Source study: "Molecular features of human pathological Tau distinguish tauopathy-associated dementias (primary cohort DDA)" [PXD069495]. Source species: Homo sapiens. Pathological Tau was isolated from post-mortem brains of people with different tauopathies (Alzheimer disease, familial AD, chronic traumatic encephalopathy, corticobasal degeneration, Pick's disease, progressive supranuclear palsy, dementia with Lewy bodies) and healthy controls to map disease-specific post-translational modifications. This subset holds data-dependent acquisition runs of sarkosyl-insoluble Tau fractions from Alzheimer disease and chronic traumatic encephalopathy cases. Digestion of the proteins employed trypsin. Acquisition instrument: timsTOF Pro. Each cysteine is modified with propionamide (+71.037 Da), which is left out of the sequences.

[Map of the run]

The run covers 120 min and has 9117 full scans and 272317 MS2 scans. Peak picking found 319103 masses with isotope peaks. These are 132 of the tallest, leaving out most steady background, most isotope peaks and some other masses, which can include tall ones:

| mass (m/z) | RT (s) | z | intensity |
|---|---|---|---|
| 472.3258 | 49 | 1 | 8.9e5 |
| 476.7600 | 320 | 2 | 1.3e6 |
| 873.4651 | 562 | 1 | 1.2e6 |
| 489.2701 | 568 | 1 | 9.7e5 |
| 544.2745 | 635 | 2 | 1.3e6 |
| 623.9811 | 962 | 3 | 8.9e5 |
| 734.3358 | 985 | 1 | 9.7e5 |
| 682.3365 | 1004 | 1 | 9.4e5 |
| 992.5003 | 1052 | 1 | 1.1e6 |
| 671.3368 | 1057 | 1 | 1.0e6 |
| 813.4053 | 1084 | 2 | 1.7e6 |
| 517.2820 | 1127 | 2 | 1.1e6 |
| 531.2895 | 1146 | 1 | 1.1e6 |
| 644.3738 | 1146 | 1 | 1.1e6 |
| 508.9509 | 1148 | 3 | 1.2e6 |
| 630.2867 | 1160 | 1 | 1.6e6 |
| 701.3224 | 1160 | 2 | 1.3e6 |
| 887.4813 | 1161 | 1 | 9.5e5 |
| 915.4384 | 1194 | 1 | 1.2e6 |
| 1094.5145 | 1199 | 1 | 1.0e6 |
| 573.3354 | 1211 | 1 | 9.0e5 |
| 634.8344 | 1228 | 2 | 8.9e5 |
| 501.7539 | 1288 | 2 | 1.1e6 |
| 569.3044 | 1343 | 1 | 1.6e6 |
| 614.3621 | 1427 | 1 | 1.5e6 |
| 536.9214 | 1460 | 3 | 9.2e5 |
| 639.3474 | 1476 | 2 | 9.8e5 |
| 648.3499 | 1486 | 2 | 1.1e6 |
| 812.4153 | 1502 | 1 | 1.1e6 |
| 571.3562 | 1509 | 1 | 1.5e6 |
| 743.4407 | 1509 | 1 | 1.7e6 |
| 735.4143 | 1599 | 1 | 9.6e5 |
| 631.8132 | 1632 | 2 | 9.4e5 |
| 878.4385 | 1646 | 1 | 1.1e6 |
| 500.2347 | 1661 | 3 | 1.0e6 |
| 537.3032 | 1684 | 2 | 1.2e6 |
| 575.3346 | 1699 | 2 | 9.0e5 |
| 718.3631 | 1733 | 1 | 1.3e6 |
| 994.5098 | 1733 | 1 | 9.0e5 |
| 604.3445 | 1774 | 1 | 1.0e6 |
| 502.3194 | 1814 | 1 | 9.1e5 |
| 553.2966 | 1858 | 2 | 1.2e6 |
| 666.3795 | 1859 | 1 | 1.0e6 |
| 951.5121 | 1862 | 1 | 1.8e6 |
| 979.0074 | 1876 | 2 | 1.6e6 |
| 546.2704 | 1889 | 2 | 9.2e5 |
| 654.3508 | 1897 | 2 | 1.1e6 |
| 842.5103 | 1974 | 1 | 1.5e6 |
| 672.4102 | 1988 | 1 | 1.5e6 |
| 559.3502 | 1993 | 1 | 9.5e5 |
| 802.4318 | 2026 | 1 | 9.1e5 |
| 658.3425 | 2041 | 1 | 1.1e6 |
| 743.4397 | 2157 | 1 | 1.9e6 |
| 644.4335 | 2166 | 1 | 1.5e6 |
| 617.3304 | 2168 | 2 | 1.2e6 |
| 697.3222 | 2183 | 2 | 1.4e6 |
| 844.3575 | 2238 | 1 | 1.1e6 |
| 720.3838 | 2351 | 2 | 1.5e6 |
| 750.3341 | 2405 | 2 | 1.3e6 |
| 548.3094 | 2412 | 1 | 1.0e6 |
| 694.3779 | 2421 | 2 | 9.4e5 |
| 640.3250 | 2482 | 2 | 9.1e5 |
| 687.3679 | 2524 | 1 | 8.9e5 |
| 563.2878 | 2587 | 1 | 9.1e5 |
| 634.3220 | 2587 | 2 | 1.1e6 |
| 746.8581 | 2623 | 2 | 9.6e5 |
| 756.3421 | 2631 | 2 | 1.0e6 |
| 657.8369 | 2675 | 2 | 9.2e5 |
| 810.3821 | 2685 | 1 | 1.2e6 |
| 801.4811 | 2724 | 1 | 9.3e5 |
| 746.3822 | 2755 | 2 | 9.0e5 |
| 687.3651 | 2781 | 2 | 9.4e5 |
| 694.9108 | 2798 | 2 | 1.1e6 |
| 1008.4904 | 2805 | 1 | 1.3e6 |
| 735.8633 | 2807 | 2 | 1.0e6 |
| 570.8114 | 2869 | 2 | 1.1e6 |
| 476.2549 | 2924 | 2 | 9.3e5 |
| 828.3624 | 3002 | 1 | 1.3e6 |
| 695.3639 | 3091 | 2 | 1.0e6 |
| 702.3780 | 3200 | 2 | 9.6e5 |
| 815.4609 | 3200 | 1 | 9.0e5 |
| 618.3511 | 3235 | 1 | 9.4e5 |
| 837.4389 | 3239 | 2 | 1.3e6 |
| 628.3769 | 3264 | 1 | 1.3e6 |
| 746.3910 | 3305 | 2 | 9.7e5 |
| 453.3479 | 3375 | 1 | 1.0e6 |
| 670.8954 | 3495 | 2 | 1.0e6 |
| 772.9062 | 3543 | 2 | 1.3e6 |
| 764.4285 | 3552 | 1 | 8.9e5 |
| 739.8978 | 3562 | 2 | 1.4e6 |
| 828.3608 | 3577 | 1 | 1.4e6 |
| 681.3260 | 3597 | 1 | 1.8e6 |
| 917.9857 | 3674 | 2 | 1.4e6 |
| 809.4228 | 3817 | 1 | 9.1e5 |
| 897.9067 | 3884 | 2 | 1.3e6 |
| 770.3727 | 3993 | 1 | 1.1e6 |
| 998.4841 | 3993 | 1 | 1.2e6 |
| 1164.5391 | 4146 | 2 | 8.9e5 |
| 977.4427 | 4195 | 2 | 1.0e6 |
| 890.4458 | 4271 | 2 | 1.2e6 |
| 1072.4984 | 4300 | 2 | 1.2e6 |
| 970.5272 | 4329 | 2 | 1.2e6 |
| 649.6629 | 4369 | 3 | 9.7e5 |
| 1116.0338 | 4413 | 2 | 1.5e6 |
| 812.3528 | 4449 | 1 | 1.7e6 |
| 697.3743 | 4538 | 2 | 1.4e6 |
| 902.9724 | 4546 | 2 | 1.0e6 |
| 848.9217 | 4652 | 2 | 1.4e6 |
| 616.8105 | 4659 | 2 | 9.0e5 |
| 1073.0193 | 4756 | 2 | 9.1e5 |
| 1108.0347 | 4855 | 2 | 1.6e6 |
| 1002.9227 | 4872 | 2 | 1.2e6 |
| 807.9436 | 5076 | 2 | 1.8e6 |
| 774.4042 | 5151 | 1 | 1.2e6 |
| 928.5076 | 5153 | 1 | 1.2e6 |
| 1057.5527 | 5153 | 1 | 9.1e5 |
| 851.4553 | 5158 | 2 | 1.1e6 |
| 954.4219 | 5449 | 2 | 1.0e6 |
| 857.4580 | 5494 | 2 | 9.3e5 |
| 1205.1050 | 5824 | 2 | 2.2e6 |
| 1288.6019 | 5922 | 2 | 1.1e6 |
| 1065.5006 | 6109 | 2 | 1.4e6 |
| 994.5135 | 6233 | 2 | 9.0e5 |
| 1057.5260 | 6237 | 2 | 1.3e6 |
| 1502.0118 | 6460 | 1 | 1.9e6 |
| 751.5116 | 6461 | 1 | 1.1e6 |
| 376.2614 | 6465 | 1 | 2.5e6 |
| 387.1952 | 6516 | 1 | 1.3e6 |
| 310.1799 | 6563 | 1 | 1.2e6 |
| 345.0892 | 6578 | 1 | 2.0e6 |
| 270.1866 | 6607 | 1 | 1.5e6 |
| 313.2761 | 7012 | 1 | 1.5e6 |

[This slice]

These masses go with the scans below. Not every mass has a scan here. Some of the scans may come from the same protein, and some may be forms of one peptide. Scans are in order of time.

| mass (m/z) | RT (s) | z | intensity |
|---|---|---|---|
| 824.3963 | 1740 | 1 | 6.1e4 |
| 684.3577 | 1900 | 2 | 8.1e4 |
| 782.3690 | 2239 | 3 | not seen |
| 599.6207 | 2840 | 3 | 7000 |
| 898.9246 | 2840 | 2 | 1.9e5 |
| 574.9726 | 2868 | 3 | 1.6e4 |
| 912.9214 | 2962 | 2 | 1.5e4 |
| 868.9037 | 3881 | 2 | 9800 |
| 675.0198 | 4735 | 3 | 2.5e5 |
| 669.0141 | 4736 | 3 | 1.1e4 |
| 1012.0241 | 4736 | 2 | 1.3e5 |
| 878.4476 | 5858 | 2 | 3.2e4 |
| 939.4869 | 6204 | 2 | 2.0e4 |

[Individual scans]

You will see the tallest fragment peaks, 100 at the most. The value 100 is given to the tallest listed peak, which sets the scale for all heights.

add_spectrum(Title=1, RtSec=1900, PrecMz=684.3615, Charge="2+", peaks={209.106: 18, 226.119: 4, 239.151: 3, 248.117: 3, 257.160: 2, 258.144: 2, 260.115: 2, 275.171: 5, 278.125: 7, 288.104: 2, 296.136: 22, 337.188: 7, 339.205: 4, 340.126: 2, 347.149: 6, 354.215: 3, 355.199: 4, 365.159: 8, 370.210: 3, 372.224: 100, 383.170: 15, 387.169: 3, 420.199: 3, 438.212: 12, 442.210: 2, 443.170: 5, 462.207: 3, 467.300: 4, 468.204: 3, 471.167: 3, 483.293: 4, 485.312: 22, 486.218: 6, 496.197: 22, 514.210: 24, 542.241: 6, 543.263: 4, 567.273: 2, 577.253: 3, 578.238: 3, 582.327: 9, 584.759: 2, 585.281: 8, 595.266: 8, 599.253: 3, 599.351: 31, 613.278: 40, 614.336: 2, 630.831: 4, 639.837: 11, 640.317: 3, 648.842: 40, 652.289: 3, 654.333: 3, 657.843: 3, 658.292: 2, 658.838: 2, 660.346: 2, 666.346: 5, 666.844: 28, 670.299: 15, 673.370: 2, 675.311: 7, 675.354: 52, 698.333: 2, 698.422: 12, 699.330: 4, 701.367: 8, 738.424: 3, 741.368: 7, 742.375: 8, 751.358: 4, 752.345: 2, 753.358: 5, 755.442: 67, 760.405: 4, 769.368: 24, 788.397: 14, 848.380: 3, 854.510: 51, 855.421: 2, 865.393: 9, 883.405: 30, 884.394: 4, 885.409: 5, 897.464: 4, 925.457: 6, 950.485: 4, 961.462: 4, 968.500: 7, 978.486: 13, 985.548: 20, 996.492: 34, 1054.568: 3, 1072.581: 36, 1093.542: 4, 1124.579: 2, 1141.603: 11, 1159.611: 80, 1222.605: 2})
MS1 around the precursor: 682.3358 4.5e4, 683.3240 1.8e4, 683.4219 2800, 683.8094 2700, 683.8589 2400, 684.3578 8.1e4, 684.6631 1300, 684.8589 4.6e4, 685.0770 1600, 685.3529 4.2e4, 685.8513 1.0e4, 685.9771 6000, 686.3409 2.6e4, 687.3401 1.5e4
Annotated peaks: 275.171 is y2 +QK; 372.224 is y3 +P; 485.312 is y4 +L; 599.351 is y5 +N; 698.422 is y6 +V; 755.442 is y7 +G; 854.510 is y8 +V; 985.548 is y9 +M; 1072.581 is y10 +S; 1159.611 is y11 +S; 648.842 is y12++ +H; 209.106 is b2 +AH; 296.136 is b3 +S; 383.170 is b4 +S; 514.210 is b5 +M; 613.278 is b6 +V; 670.299 is b7 +G; 769.368 is b8 +V; 883.405 is b9 +N; 442.210 is b9++; 996.492 is b10 +L; 1093.542 is b11 +P; 257.160 is y2-H2O; 258.144 is y2-NH3; 354.215 is y3-H2O; 355.199 is y3-NH3; 467.300 is y4-H2O; 582.327 is y5-NH3; 738.424 is y7-NH3; 1054.568 is y10-H2O; 1141.603 is y11-H2O; 639.837 is y12-H2O++; 278.125 is b3-H2O; 365.159 is b4-H2O; 496.197 is b5-H2O; 595.266 is b6-H2O; 652.289 is b7-H2O; 751.358 is b8-H2O; 865.393 is b9-H2O; 978.486 is b10-H2O; 585.281 is a6; 741.368 is a8; 855.421 is a9; 968.500 is a10; 675.354 is prec-H2O++; 226.119 is internal PQ; 339.205 is internal LPQ; 370.210 is internal VGVN; 443.170 is internal HSSM
Best hit: AHSSMVGVNLPQK, probability 0.99
From: Phosphoglycerate kinase 1 (PGK1, P00558)

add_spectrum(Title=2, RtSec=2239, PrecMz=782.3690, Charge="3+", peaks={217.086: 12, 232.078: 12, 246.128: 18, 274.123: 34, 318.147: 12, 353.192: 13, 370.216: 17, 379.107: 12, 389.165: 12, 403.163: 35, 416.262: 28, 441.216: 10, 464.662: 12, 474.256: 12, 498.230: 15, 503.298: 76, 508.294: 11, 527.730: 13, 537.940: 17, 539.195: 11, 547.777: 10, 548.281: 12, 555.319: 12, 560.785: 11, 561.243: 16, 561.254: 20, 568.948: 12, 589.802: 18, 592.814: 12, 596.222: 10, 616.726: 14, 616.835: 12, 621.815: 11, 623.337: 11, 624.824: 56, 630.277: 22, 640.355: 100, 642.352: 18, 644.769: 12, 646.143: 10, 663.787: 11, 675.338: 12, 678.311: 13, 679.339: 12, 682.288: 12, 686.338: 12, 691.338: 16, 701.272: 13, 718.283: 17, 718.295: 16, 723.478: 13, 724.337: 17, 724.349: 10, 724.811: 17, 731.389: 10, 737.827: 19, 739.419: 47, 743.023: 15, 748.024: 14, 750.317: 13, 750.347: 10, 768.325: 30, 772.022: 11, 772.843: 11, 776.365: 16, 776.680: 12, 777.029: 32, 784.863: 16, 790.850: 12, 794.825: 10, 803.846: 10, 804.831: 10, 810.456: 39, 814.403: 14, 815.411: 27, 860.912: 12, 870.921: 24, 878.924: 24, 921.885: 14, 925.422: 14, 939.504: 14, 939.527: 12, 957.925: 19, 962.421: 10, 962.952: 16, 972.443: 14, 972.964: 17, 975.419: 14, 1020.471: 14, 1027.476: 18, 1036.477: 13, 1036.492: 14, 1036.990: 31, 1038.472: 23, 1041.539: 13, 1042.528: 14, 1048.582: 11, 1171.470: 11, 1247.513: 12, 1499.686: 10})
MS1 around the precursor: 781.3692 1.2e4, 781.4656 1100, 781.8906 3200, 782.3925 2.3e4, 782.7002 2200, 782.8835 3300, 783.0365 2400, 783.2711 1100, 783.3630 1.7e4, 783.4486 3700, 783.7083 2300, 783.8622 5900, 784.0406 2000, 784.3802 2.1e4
Annotated peaks: 416.262 is y4; 503.298 is y5 +S; 640.355 is y6 +H; 739.419 is y7 +V; 370.216 is y7++; 810.456 is y8 +A; 939.504 is y9 +E; 592.814 is y12++ +GST; 1499.686 is y15 +EEG; 750.347 is y15++; 814.403 is y16++ +K; 878.924 is y17++ +E; 1036.492 is y19++ +EW; 724.349 is y20+++ +V; 274.123 is b2 +CV; 403.163 is b3 +E; 718.283 is b5 +WE; 975.419 is b7 +KE; 768.325 is b13++; 803.846 is b14++ +A; 921.885 is b16++ +VH; 623.337 is y6-NH3; 962.952 is y18-H2O++; 1027.476 is y19-H2O++; 644.769 is b11-NH3++; 794.825 is b14-H2O++; 246.128 is a2; 776.365 is prec-H2O+++; 776.680 is prec-NH3+++; 389.165 is internal STEA; 1036.990 is y19++ isotope
Best hit: CVEWEKEEGGSTEAVHSGLAR, probability 0.99
From: Probable E3 ubiquitin-protein ligase HECTD4 (HECTD4, Q9Y4D8)

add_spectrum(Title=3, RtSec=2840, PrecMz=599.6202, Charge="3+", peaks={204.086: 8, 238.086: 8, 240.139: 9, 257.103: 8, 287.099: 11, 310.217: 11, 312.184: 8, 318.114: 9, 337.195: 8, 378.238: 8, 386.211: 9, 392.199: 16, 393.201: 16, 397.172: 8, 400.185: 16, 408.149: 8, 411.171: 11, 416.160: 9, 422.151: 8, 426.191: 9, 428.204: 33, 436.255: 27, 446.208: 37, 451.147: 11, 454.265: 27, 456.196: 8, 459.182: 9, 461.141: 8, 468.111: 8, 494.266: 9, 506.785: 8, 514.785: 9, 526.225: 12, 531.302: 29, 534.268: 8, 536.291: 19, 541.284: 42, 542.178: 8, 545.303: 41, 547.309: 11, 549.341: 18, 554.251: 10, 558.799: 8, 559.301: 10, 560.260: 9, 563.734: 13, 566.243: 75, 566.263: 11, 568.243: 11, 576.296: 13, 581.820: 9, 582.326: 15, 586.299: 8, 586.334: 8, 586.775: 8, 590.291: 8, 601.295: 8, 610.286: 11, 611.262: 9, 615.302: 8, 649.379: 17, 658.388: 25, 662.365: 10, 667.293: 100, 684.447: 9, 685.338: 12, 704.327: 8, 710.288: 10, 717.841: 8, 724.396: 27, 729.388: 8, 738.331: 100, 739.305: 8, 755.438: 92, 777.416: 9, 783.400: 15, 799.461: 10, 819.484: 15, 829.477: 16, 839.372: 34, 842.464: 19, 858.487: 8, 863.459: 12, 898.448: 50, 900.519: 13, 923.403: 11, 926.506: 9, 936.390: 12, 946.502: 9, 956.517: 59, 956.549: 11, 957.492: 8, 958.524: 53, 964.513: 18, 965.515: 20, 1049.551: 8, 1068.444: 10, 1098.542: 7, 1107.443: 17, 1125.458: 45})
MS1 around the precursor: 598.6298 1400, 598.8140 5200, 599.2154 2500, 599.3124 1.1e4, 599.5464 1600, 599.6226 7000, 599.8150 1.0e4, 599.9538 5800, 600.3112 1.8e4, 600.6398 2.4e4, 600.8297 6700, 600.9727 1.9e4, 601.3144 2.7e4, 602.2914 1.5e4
Annotated peaks: 392.199 is y3 +CAK; 566.243 is y4 +C; 667.293 is y5 +T; 738.331 is y6 +A; 839.372 is y7 +T; 1068.444 is y10 +GGD; 1125.458 is y11 +G; 783.400 is y15++; 446.208 is b4; 559.301 is b5 +I; 729.388 is b7 +IG; 936.390 is y8-H2O; 1107.443 is y11-H2O; 611.262 is y12-NH3++; 717.841 is y14-H2O++; 428.204 is b4-H2O; 541.284 is b5-H2O; 287.099 is internal GGGD
Best hit: GCITIIGGGDTATCCAK, probability 0.99
From: Phosphoglycerate kinase 1 (PGK1, P00558)

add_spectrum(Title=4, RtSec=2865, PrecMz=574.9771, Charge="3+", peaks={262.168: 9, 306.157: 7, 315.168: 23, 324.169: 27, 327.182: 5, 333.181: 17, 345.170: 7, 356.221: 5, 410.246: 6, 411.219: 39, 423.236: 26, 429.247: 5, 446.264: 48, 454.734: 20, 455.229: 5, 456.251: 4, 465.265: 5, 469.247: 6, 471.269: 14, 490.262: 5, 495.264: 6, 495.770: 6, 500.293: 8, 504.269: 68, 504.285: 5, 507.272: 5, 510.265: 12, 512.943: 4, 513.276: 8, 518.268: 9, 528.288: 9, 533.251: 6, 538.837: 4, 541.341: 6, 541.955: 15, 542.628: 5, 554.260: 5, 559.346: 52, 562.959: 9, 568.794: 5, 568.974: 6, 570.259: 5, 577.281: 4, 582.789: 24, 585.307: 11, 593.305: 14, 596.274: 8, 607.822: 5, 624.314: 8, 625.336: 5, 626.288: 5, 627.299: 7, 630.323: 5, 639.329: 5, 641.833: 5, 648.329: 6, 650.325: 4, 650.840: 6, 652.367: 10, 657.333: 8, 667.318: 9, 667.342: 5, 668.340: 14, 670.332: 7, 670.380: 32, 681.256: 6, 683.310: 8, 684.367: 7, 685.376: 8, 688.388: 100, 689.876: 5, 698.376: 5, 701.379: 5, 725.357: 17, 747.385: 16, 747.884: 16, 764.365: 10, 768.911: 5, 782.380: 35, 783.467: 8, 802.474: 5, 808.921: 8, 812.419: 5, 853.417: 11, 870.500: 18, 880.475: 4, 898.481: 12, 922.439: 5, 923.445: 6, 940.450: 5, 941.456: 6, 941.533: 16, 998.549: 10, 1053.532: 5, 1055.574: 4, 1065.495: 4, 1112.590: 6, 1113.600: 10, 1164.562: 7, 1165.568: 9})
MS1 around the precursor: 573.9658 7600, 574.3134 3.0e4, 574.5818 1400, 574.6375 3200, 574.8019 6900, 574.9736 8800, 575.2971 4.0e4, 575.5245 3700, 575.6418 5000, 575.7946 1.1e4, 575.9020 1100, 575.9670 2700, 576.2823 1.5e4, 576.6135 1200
Annotated peaks: 333.181 is y3 +EGK; 446.264 is y4 +L; 559.346 is y5 +L; 670.380 is y6 +E(-18.01); 783.467 is y7 +L; 870.500 is y8 +S; 941.533 is y9 +A; 471.269 is y9++; 998.549 is y10 +G; 1055.574 is y11 +G; 528.288 is y11++; 1112.590 is y12 +G; 650.840 is y14++ +ST; 768.911 is y16++ +HV; 512.943 is y16+++; 812.419 is y17++ +S; 324.169 is b3 +VSH; 423.236 is b4 +V; 510.265 is b5 +S; 306.157 is b6++ +T; 668.340 is b7 +G; 725.357 is b8 +G; 782.380 is b9 +G; 853.417 is b10 +A; 940.450 is b11 +S; 1053.532 is b12 +L; 1164.562 is b13 +E(-18.01); 582.789 is b13++; 639.329 is b14++ +L; 315.168 is y3-H2O; 541.341 is y5-H2O; 652.367 is y6-H2O; 327.182 is y6-NH3++; 641.833 is y14-H2O++; 593.305 is b6-H2O; 650.325 is b7-H2O; 764.365 is b9-H2O; 922.439 is b11-H2O; 518.268 is b12-H2O++; 630.323 is b14-H2O++; 568.974 is prec-H2O+++; 356.221 is internal LLE; 513.276 is y16+++ isotope; 923.445 is b11-H2O isotope; 1165.568 is b13 isotope
Best hit: VSHVSTGGGASLE(-18.01)LLEGK, probability 0.80; alternatively VSHVSTGGGAS(-18.01)LELLEGK, probability 0.05
Localization is not certain.
From: Phosphoglycerate kinase 1 (PGK1, P00558) (or a close relative)

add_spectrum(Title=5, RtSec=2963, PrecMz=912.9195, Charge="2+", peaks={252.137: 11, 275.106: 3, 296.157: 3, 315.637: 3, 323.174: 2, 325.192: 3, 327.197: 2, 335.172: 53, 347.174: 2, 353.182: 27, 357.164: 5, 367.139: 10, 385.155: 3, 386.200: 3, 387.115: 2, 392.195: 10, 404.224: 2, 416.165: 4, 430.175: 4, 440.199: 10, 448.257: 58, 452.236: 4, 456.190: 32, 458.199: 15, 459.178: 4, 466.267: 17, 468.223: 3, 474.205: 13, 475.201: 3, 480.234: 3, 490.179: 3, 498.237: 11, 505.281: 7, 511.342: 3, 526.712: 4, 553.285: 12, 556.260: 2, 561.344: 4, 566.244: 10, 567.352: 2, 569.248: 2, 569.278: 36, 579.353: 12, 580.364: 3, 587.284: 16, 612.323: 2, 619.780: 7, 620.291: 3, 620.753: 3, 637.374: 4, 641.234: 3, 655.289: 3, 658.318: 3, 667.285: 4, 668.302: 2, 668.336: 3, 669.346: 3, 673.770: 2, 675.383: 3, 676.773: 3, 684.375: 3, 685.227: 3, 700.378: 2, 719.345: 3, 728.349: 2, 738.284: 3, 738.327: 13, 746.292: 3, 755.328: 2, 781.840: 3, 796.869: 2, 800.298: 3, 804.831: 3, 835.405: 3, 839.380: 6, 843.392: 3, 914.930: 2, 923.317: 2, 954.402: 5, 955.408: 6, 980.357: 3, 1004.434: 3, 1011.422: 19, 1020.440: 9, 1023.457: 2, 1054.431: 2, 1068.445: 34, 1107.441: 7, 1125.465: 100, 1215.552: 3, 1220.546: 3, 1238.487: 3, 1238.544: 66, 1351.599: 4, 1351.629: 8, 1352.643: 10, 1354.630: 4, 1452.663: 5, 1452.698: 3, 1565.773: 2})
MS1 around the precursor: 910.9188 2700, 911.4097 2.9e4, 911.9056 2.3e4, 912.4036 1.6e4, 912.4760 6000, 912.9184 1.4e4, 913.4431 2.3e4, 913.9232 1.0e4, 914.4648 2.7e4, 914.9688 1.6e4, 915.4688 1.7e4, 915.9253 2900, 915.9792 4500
Relative to scan 3, the neutral mass is about 27.99 Da heavier. Recurring here: that scan's y3, y4, y5, y6, y7, y10 and y11. Shifted by that mass: scan 3's b4 to 474.205, b5 to 587.284.
Annotated peaks: 392.195 is y3 +CAK; 566.244 is y4 +C; 667.285 is y5 +T; 738.327 is y6 +A; 839.380 is y7 +T; 954.402 is y8 +D; 1011.422 is y9 +G; 1068.445 is y10 +G; 1125.465 is y11 +G; 1238.544 is y12 +I; 619.780 is y12++; 1351.629 is y13 +I; 1452.698 is y14 +T; 1565.773 is y15 +I; 474.205 is b4; 587.284 is b5 +I; 700.378 is b6 +I; 1107.441 is y11-H2O; 1220.546 is y12-H2O; 456.190 is b4-H2O; 569.278 is b5-H2O; 955.408 is y8 isotope; 1352.643 is y13 isotope
Best hit: (+27.99)-GCITIIGGGDTATCCAK, probability 0.90
From: Phosphoglycerate kinase 1 (PGK1, P00558)

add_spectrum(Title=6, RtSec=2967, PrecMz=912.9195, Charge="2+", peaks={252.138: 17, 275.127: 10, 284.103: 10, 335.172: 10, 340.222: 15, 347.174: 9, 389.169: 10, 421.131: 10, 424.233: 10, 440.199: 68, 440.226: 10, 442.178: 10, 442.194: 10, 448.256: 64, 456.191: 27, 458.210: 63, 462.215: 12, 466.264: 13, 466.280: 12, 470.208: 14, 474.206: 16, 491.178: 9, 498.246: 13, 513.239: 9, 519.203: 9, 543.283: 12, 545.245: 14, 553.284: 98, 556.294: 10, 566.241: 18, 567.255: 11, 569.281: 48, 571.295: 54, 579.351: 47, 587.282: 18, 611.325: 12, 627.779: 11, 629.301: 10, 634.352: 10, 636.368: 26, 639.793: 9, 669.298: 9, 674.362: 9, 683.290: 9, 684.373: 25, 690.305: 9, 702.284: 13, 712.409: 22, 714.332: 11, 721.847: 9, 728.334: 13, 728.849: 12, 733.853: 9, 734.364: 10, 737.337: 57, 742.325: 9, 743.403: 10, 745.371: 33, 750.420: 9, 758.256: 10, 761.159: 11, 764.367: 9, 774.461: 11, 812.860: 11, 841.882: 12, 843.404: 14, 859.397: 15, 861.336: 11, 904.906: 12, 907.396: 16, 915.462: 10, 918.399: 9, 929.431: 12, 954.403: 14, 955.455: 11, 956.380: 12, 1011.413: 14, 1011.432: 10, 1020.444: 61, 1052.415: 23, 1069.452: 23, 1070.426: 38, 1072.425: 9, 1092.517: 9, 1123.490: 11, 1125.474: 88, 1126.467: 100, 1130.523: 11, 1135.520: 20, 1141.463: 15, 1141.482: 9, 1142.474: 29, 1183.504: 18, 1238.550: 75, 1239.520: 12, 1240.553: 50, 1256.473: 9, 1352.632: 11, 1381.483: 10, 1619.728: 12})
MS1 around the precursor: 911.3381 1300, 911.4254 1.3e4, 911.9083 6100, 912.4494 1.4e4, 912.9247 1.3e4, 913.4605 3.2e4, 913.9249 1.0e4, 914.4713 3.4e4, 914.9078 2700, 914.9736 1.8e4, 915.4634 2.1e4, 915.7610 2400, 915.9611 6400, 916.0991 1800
Annotated peaks: 566.241 is y4; 954.403 is y8; 1011.432 is y9 +G; 1125.474 is y11 +GG; 1238.550 is y12 +I; 474.206 is b4; 587.282 is b5 +I; 456.191 is b4-H2O; 569.281 is b5-H2O
Best hit: (+27.99)-GCITIIGGGDTATCCAK, probability 0.40
From: Phosphoglycerate kinase 1 (PGK1, P00558), if the peptide is right

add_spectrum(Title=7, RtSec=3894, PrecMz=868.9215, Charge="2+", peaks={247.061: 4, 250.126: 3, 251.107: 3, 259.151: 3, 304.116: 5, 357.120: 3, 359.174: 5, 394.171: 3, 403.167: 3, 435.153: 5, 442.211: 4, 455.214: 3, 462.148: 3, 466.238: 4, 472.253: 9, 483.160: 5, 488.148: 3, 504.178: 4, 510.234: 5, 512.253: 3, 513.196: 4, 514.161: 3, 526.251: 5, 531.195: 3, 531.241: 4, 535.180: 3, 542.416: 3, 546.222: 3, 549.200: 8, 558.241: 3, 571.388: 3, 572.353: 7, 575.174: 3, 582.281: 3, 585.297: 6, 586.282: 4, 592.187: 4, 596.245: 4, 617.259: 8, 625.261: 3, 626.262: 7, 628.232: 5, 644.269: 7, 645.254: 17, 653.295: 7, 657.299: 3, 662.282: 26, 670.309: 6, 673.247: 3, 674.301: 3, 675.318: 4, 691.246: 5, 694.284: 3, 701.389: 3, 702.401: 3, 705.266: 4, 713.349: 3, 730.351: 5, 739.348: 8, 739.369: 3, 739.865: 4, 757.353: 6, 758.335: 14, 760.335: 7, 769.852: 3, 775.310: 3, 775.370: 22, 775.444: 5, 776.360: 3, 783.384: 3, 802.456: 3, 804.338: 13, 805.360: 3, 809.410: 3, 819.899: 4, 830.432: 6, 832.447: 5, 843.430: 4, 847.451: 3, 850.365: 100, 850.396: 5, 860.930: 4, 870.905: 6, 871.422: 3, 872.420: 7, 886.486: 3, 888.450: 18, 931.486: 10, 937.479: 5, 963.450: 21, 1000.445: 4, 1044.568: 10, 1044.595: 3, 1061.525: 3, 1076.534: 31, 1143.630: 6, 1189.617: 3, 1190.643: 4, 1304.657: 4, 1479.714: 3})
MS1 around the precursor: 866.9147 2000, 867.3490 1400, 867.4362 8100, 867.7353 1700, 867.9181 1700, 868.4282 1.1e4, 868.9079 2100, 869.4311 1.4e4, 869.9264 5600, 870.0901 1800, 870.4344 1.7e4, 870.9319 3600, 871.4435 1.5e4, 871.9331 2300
Annotated peaks: 572.353 is y6; 701.389 is y7 +E; 830.432 is y8 +E; 931.486 is y9 +T; 466.238 is y9++; 1044.568 is y10 +I; 1143.630 is y11 +V; 592.187 is b5; 691.246 is b6 +V; 804.338 is b7 +I; 673.247 is b6-H2O
Best hit: GGCCEVITEEAAAALR isolated at M+2, probability 0.80
From: Probable E3 ubiquitin-protein ligase HECTD4 (HECTD4, Q9Y4D8), if the peptide is right

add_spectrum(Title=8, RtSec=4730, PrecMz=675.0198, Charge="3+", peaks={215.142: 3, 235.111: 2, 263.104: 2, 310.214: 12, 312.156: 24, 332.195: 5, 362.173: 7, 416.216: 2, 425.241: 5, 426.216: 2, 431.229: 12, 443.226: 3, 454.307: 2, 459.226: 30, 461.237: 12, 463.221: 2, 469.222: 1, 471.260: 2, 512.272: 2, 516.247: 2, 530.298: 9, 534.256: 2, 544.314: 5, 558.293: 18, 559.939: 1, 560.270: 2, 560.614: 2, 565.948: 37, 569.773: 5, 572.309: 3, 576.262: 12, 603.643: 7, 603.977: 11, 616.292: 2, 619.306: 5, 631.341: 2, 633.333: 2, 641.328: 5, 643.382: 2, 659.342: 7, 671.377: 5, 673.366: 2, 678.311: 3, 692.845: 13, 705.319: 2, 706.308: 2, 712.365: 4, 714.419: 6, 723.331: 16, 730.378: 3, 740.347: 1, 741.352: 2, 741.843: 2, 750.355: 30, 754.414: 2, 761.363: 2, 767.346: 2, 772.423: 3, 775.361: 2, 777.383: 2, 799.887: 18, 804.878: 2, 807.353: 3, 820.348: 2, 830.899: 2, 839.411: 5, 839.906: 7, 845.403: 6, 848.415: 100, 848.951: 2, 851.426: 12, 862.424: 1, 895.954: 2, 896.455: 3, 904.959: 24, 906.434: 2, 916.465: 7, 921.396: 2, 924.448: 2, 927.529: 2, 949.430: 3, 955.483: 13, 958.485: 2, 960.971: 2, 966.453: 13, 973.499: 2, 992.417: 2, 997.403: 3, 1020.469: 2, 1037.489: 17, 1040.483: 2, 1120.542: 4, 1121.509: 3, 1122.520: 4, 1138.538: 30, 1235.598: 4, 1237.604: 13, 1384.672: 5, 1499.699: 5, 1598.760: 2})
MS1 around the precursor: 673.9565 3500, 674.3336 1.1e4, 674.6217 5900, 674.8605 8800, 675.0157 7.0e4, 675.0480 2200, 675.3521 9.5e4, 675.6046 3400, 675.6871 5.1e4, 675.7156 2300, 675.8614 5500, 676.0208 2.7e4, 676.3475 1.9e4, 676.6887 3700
Annotated peaks: 332.195 is y3 +NAK; 461.237 is y4 +E; 576.262 is y5 +D; 723.331 is y6 +F; 362.173 is y6++; 851.426 is y7 +K; 426.216 is y7++; 966.453 is y8 +D; 1037.489 is y9 +A; 1138.538 is y10 +T; 569.773 is y10++; 1237.604 is y11 +V; 619.306 is y11++; 1384.672 is y12 +F; 692.845 is y12++; 1499.699 is y13 +D; 750.355 is y13++; 1598.760 is y14 +V; 799.887 is y14++; 848.415 is y15++ +P; 565.948 is y15+++; 904.959 is y16++ +L; 603.643 is y16+++; 955.483 is y17++ +T; 215.142 is b2 +IT; 443.226 is y4-H2O; 705.319 is y6-H2O; 706.308 is y6-NH3; 949.430 is y8-NH3; 1020.469 is y9-NH3; 1121.509 is y10-NH3; 741.352 is y13-H2O++; 741.843 is y13-NH3++; 839.411 is y15-H2O++; 839.906 is y15-NH3++; 895.954 is y16-H2O++; 310.214 is b3-H2O; 263.104 is internal DF; 312.156 is internal PVD; 416.216 is internal TADK; 425.241 is internal LPVD; 459.226 is internal PVDF; 463.221 is internal DFVT; 558.293 is internal PVDFV; 659.342 is internal PVDFVT; 603.977 is y16+++ isotope; 896.455 is y16-H2O++ isotope; 1122.520 is y10-NH3 isotope
Best hit: ITLPVDFVTADKFDENAK, probability 0.99
From: Phosphoglycerate kinase 1 (PGK1, P00558)

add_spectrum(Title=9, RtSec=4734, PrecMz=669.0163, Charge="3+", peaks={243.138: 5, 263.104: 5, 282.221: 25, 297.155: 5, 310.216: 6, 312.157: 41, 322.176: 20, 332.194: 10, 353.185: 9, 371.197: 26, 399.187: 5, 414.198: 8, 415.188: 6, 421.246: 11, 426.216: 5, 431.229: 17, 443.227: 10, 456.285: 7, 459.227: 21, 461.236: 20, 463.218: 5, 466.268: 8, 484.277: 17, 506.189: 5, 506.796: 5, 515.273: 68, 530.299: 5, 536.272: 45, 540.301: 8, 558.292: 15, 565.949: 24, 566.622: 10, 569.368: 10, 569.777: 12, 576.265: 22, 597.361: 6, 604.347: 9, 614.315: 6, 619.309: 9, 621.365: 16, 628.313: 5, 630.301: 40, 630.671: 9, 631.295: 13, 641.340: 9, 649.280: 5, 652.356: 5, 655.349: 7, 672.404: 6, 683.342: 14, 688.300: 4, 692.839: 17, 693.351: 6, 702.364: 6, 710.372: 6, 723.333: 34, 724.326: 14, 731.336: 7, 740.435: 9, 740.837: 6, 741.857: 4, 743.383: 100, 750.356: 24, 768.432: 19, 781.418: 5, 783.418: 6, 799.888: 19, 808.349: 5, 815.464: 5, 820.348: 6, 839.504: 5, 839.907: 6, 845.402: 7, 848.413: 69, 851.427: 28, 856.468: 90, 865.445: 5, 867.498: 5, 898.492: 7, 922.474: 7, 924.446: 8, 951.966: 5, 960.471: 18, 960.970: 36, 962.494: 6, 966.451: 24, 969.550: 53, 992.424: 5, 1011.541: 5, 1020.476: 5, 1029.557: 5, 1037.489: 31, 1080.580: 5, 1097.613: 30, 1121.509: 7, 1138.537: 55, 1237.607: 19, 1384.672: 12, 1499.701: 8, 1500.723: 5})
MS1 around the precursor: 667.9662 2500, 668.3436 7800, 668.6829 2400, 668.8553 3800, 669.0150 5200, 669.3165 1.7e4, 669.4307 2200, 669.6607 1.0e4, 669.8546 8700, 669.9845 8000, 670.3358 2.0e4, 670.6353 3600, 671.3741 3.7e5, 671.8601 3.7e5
Compared with scan 8, the neutral mass is about 18.01 Da lighter. Recurring here: scan 8's y11++, y12, y12++, y13, y13++, y14++, y15++ and y15+++.
Annotated peaks: 332.194 is y3 +NAK; 461.236 is y4 +E; 576.265 is y5 +D; 723.333 is y6 +F; 851.427 is y7 +K; 426.216 is y7++; 966.451 is y8 +D; 1037.489 is y9 +A; 1138.537 is y10 +T; 569.777 is y10++; 1237.607 is y11 +V; 619.309 is y11++; 1384.672 is y12 +F; 692.839 is y12++; 1499.701 is y13 +D; 750.356 is y13++; 799.888 is y14++ +V; 848.413 is y15++ +P; 565.949 is y15+++; 310.216 is b3 +IT(-18.01)L; 621.365 is b6 +PVD; 768.432 is b7 +F; 867.498 is b8 +V; 443.227 is y4-H2O; 1020.476 is y9-NH3; 1121.509 is y10-NH3; 839.907 is y15-NH3++; 282.221 is a3; 740.435 is a7; 839.504 is a8; 312.157 is internal PVD; 459.227 is internal PVDF; 463.218 is internal DFVT; 506.189 is internal FDEN; 558.292 is internal PVDFV
Best hit: IT(-18.01)LPVDFVTADKFDENAK, probability 0.85
From: Phosphoglycerate kinase 1 (PGK1, P00558)

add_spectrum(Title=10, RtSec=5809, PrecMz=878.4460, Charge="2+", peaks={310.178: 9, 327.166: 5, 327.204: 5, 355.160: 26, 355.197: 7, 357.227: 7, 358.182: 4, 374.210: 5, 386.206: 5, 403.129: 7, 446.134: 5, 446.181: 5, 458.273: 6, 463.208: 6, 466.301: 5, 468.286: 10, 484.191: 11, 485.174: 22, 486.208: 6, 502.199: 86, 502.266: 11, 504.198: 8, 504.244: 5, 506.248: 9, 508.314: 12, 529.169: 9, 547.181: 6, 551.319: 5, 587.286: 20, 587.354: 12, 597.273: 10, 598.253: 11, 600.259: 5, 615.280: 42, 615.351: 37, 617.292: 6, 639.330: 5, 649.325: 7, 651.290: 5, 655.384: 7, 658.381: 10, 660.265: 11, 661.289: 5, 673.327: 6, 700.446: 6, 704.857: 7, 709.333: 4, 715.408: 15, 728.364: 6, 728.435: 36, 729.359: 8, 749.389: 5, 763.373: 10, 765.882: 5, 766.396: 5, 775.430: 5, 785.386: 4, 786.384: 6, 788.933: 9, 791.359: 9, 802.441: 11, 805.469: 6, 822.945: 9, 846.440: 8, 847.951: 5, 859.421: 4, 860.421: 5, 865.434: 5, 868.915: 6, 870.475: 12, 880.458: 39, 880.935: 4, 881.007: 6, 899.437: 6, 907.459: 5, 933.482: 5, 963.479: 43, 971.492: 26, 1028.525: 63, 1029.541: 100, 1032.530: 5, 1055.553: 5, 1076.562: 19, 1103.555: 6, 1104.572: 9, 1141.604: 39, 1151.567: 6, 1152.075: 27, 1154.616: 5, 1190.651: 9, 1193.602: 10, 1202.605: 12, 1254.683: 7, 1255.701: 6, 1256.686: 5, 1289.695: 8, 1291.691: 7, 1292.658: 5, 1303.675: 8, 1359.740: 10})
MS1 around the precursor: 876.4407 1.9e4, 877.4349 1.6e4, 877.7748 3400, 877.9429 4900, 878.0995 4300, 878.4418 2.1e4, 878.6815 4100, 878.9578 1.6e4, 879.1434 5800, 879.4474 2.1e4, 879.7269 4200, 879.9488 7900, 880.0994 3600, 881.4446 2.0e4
Annotated peaks: -
Best hit: none found

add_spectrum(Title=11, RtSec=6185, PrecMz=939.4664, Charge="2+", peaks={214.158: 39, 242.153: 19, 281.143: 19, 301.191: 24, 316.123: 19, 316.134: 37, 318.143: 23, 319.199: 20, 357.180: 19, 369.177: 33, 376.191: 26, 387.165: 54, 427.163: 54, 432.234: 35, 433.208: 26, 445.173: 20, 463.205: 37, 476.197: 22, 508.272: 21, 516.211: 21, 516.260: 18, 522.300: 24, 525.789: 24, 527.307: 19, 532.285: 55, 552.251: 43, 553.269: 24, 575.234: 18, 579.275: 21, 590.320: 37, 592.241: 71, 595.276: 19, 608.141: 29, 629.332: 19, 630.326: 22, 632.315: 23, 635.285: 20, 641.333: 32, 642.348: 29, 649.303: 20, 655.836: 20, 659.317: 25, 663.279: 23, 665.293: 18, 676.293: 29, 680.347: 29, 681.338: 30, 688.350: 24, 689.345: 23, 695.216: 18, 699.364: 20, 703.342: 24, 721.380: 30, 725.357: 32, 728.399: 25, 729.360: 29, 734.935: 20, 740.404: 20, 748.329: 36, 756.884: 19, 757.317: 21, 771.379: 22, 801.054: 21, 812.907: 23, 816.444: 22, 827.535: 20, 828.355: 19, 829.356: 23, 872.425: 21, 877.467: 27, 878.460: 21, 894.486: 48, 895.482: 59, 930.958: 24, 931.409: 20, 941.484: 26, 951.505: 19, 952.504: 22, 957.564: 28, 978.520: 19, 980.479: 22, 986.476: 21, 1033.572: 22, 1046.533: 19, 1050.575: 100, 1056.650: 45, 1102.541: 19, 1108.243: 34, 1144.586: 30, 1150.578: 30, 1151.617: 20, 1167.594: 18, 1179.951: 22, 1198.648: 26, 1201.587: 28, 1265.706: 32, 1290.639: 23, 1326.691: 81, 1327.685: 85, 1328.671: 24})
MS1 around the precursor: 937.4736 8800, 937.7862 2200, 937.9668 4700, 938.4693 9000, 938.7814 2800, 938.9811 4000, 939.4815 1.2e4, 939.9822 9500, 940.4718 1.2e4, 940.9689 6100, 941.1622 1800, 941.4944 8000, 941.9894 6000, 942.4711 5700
Annotated peaks: 552.251 is y4; 828.355 is y6 +FE; 242.153 is b2 +QI; 527.307 is b4 +VW; 641.333 is b5 +N; 894.486 is b8 +GPV; 951.505 is b9 +G; 1050.575 is b10 +V; 1326.691 is b12 +FE; 663.279 is y5-H2O; 680.347 is b6-H2O; 681.338 is b6-NH3; 877.467 is b8-NH3; 214.158 is a2; 930.958 is prec-NH3++; 952.504 is b9 isotope; 1327.685 is b12 isotope
Best hit: QIVWNGPVGVFEWEAF, probability 0.70
From: Phosphoglycerate kinase 1 (PGK1, P00558), if the peptide is right

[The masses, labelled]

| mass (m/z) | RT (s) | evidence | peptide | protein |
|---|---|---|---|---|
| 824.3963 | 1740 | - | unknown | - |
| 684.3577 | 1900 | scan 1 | AHSSMVGVNLPQK | PGK1 |
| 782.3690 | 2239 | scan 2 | CVEWEKEEGGSTEAVHSGLAR | HECTD4 |
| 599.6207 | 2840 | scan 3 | GCITIIGGGDTATCCAK | PGK1 |
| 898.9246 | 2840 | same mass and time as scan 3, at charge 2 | GCITIIGGGDTATCCAK | PGK1 |
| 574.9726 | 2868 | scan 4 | VSHVSTGGGASLE(-18.01)LLEGK (site uncertain) | PGK1 (or a close relative) |
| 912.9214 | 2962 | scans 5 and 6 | (+27.99)-GCITIIGGGDTATCCAK | PGK1 |
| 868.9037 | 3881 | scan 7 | GGCCEVITEEAAAALR isolated at M+2 (uncertain) | HECTD4, if the peptide is right |
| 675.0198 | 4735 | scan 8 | ITLPVDFVTADKFDENAK | PGK1 |
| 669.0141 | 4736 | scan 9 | IT(-18.01)LPVDFVTADKFDENAK | PGK1 |
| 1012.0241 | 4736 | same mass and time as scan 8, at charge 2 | ITLPVDFVTADKFDENAK | PGK1 |
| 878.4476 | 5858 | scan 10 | unknown | - |
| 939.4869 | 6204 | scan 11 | QIVWNGPVGVFEWEAF (uncertain) | PGK1, if the peptide is right |

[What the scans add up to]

- Scans 1, 3, 4, 5, 8 and 9: 4 peptides of Phosphoglycerate kinase 1 (PGK1, P00558). These scans cover residues 172-184, 280-297, 366-382 and 389-406 of its 417 residues. 1 of the peptides could also come from a close relative. Scans 6 and 11 may belong here too.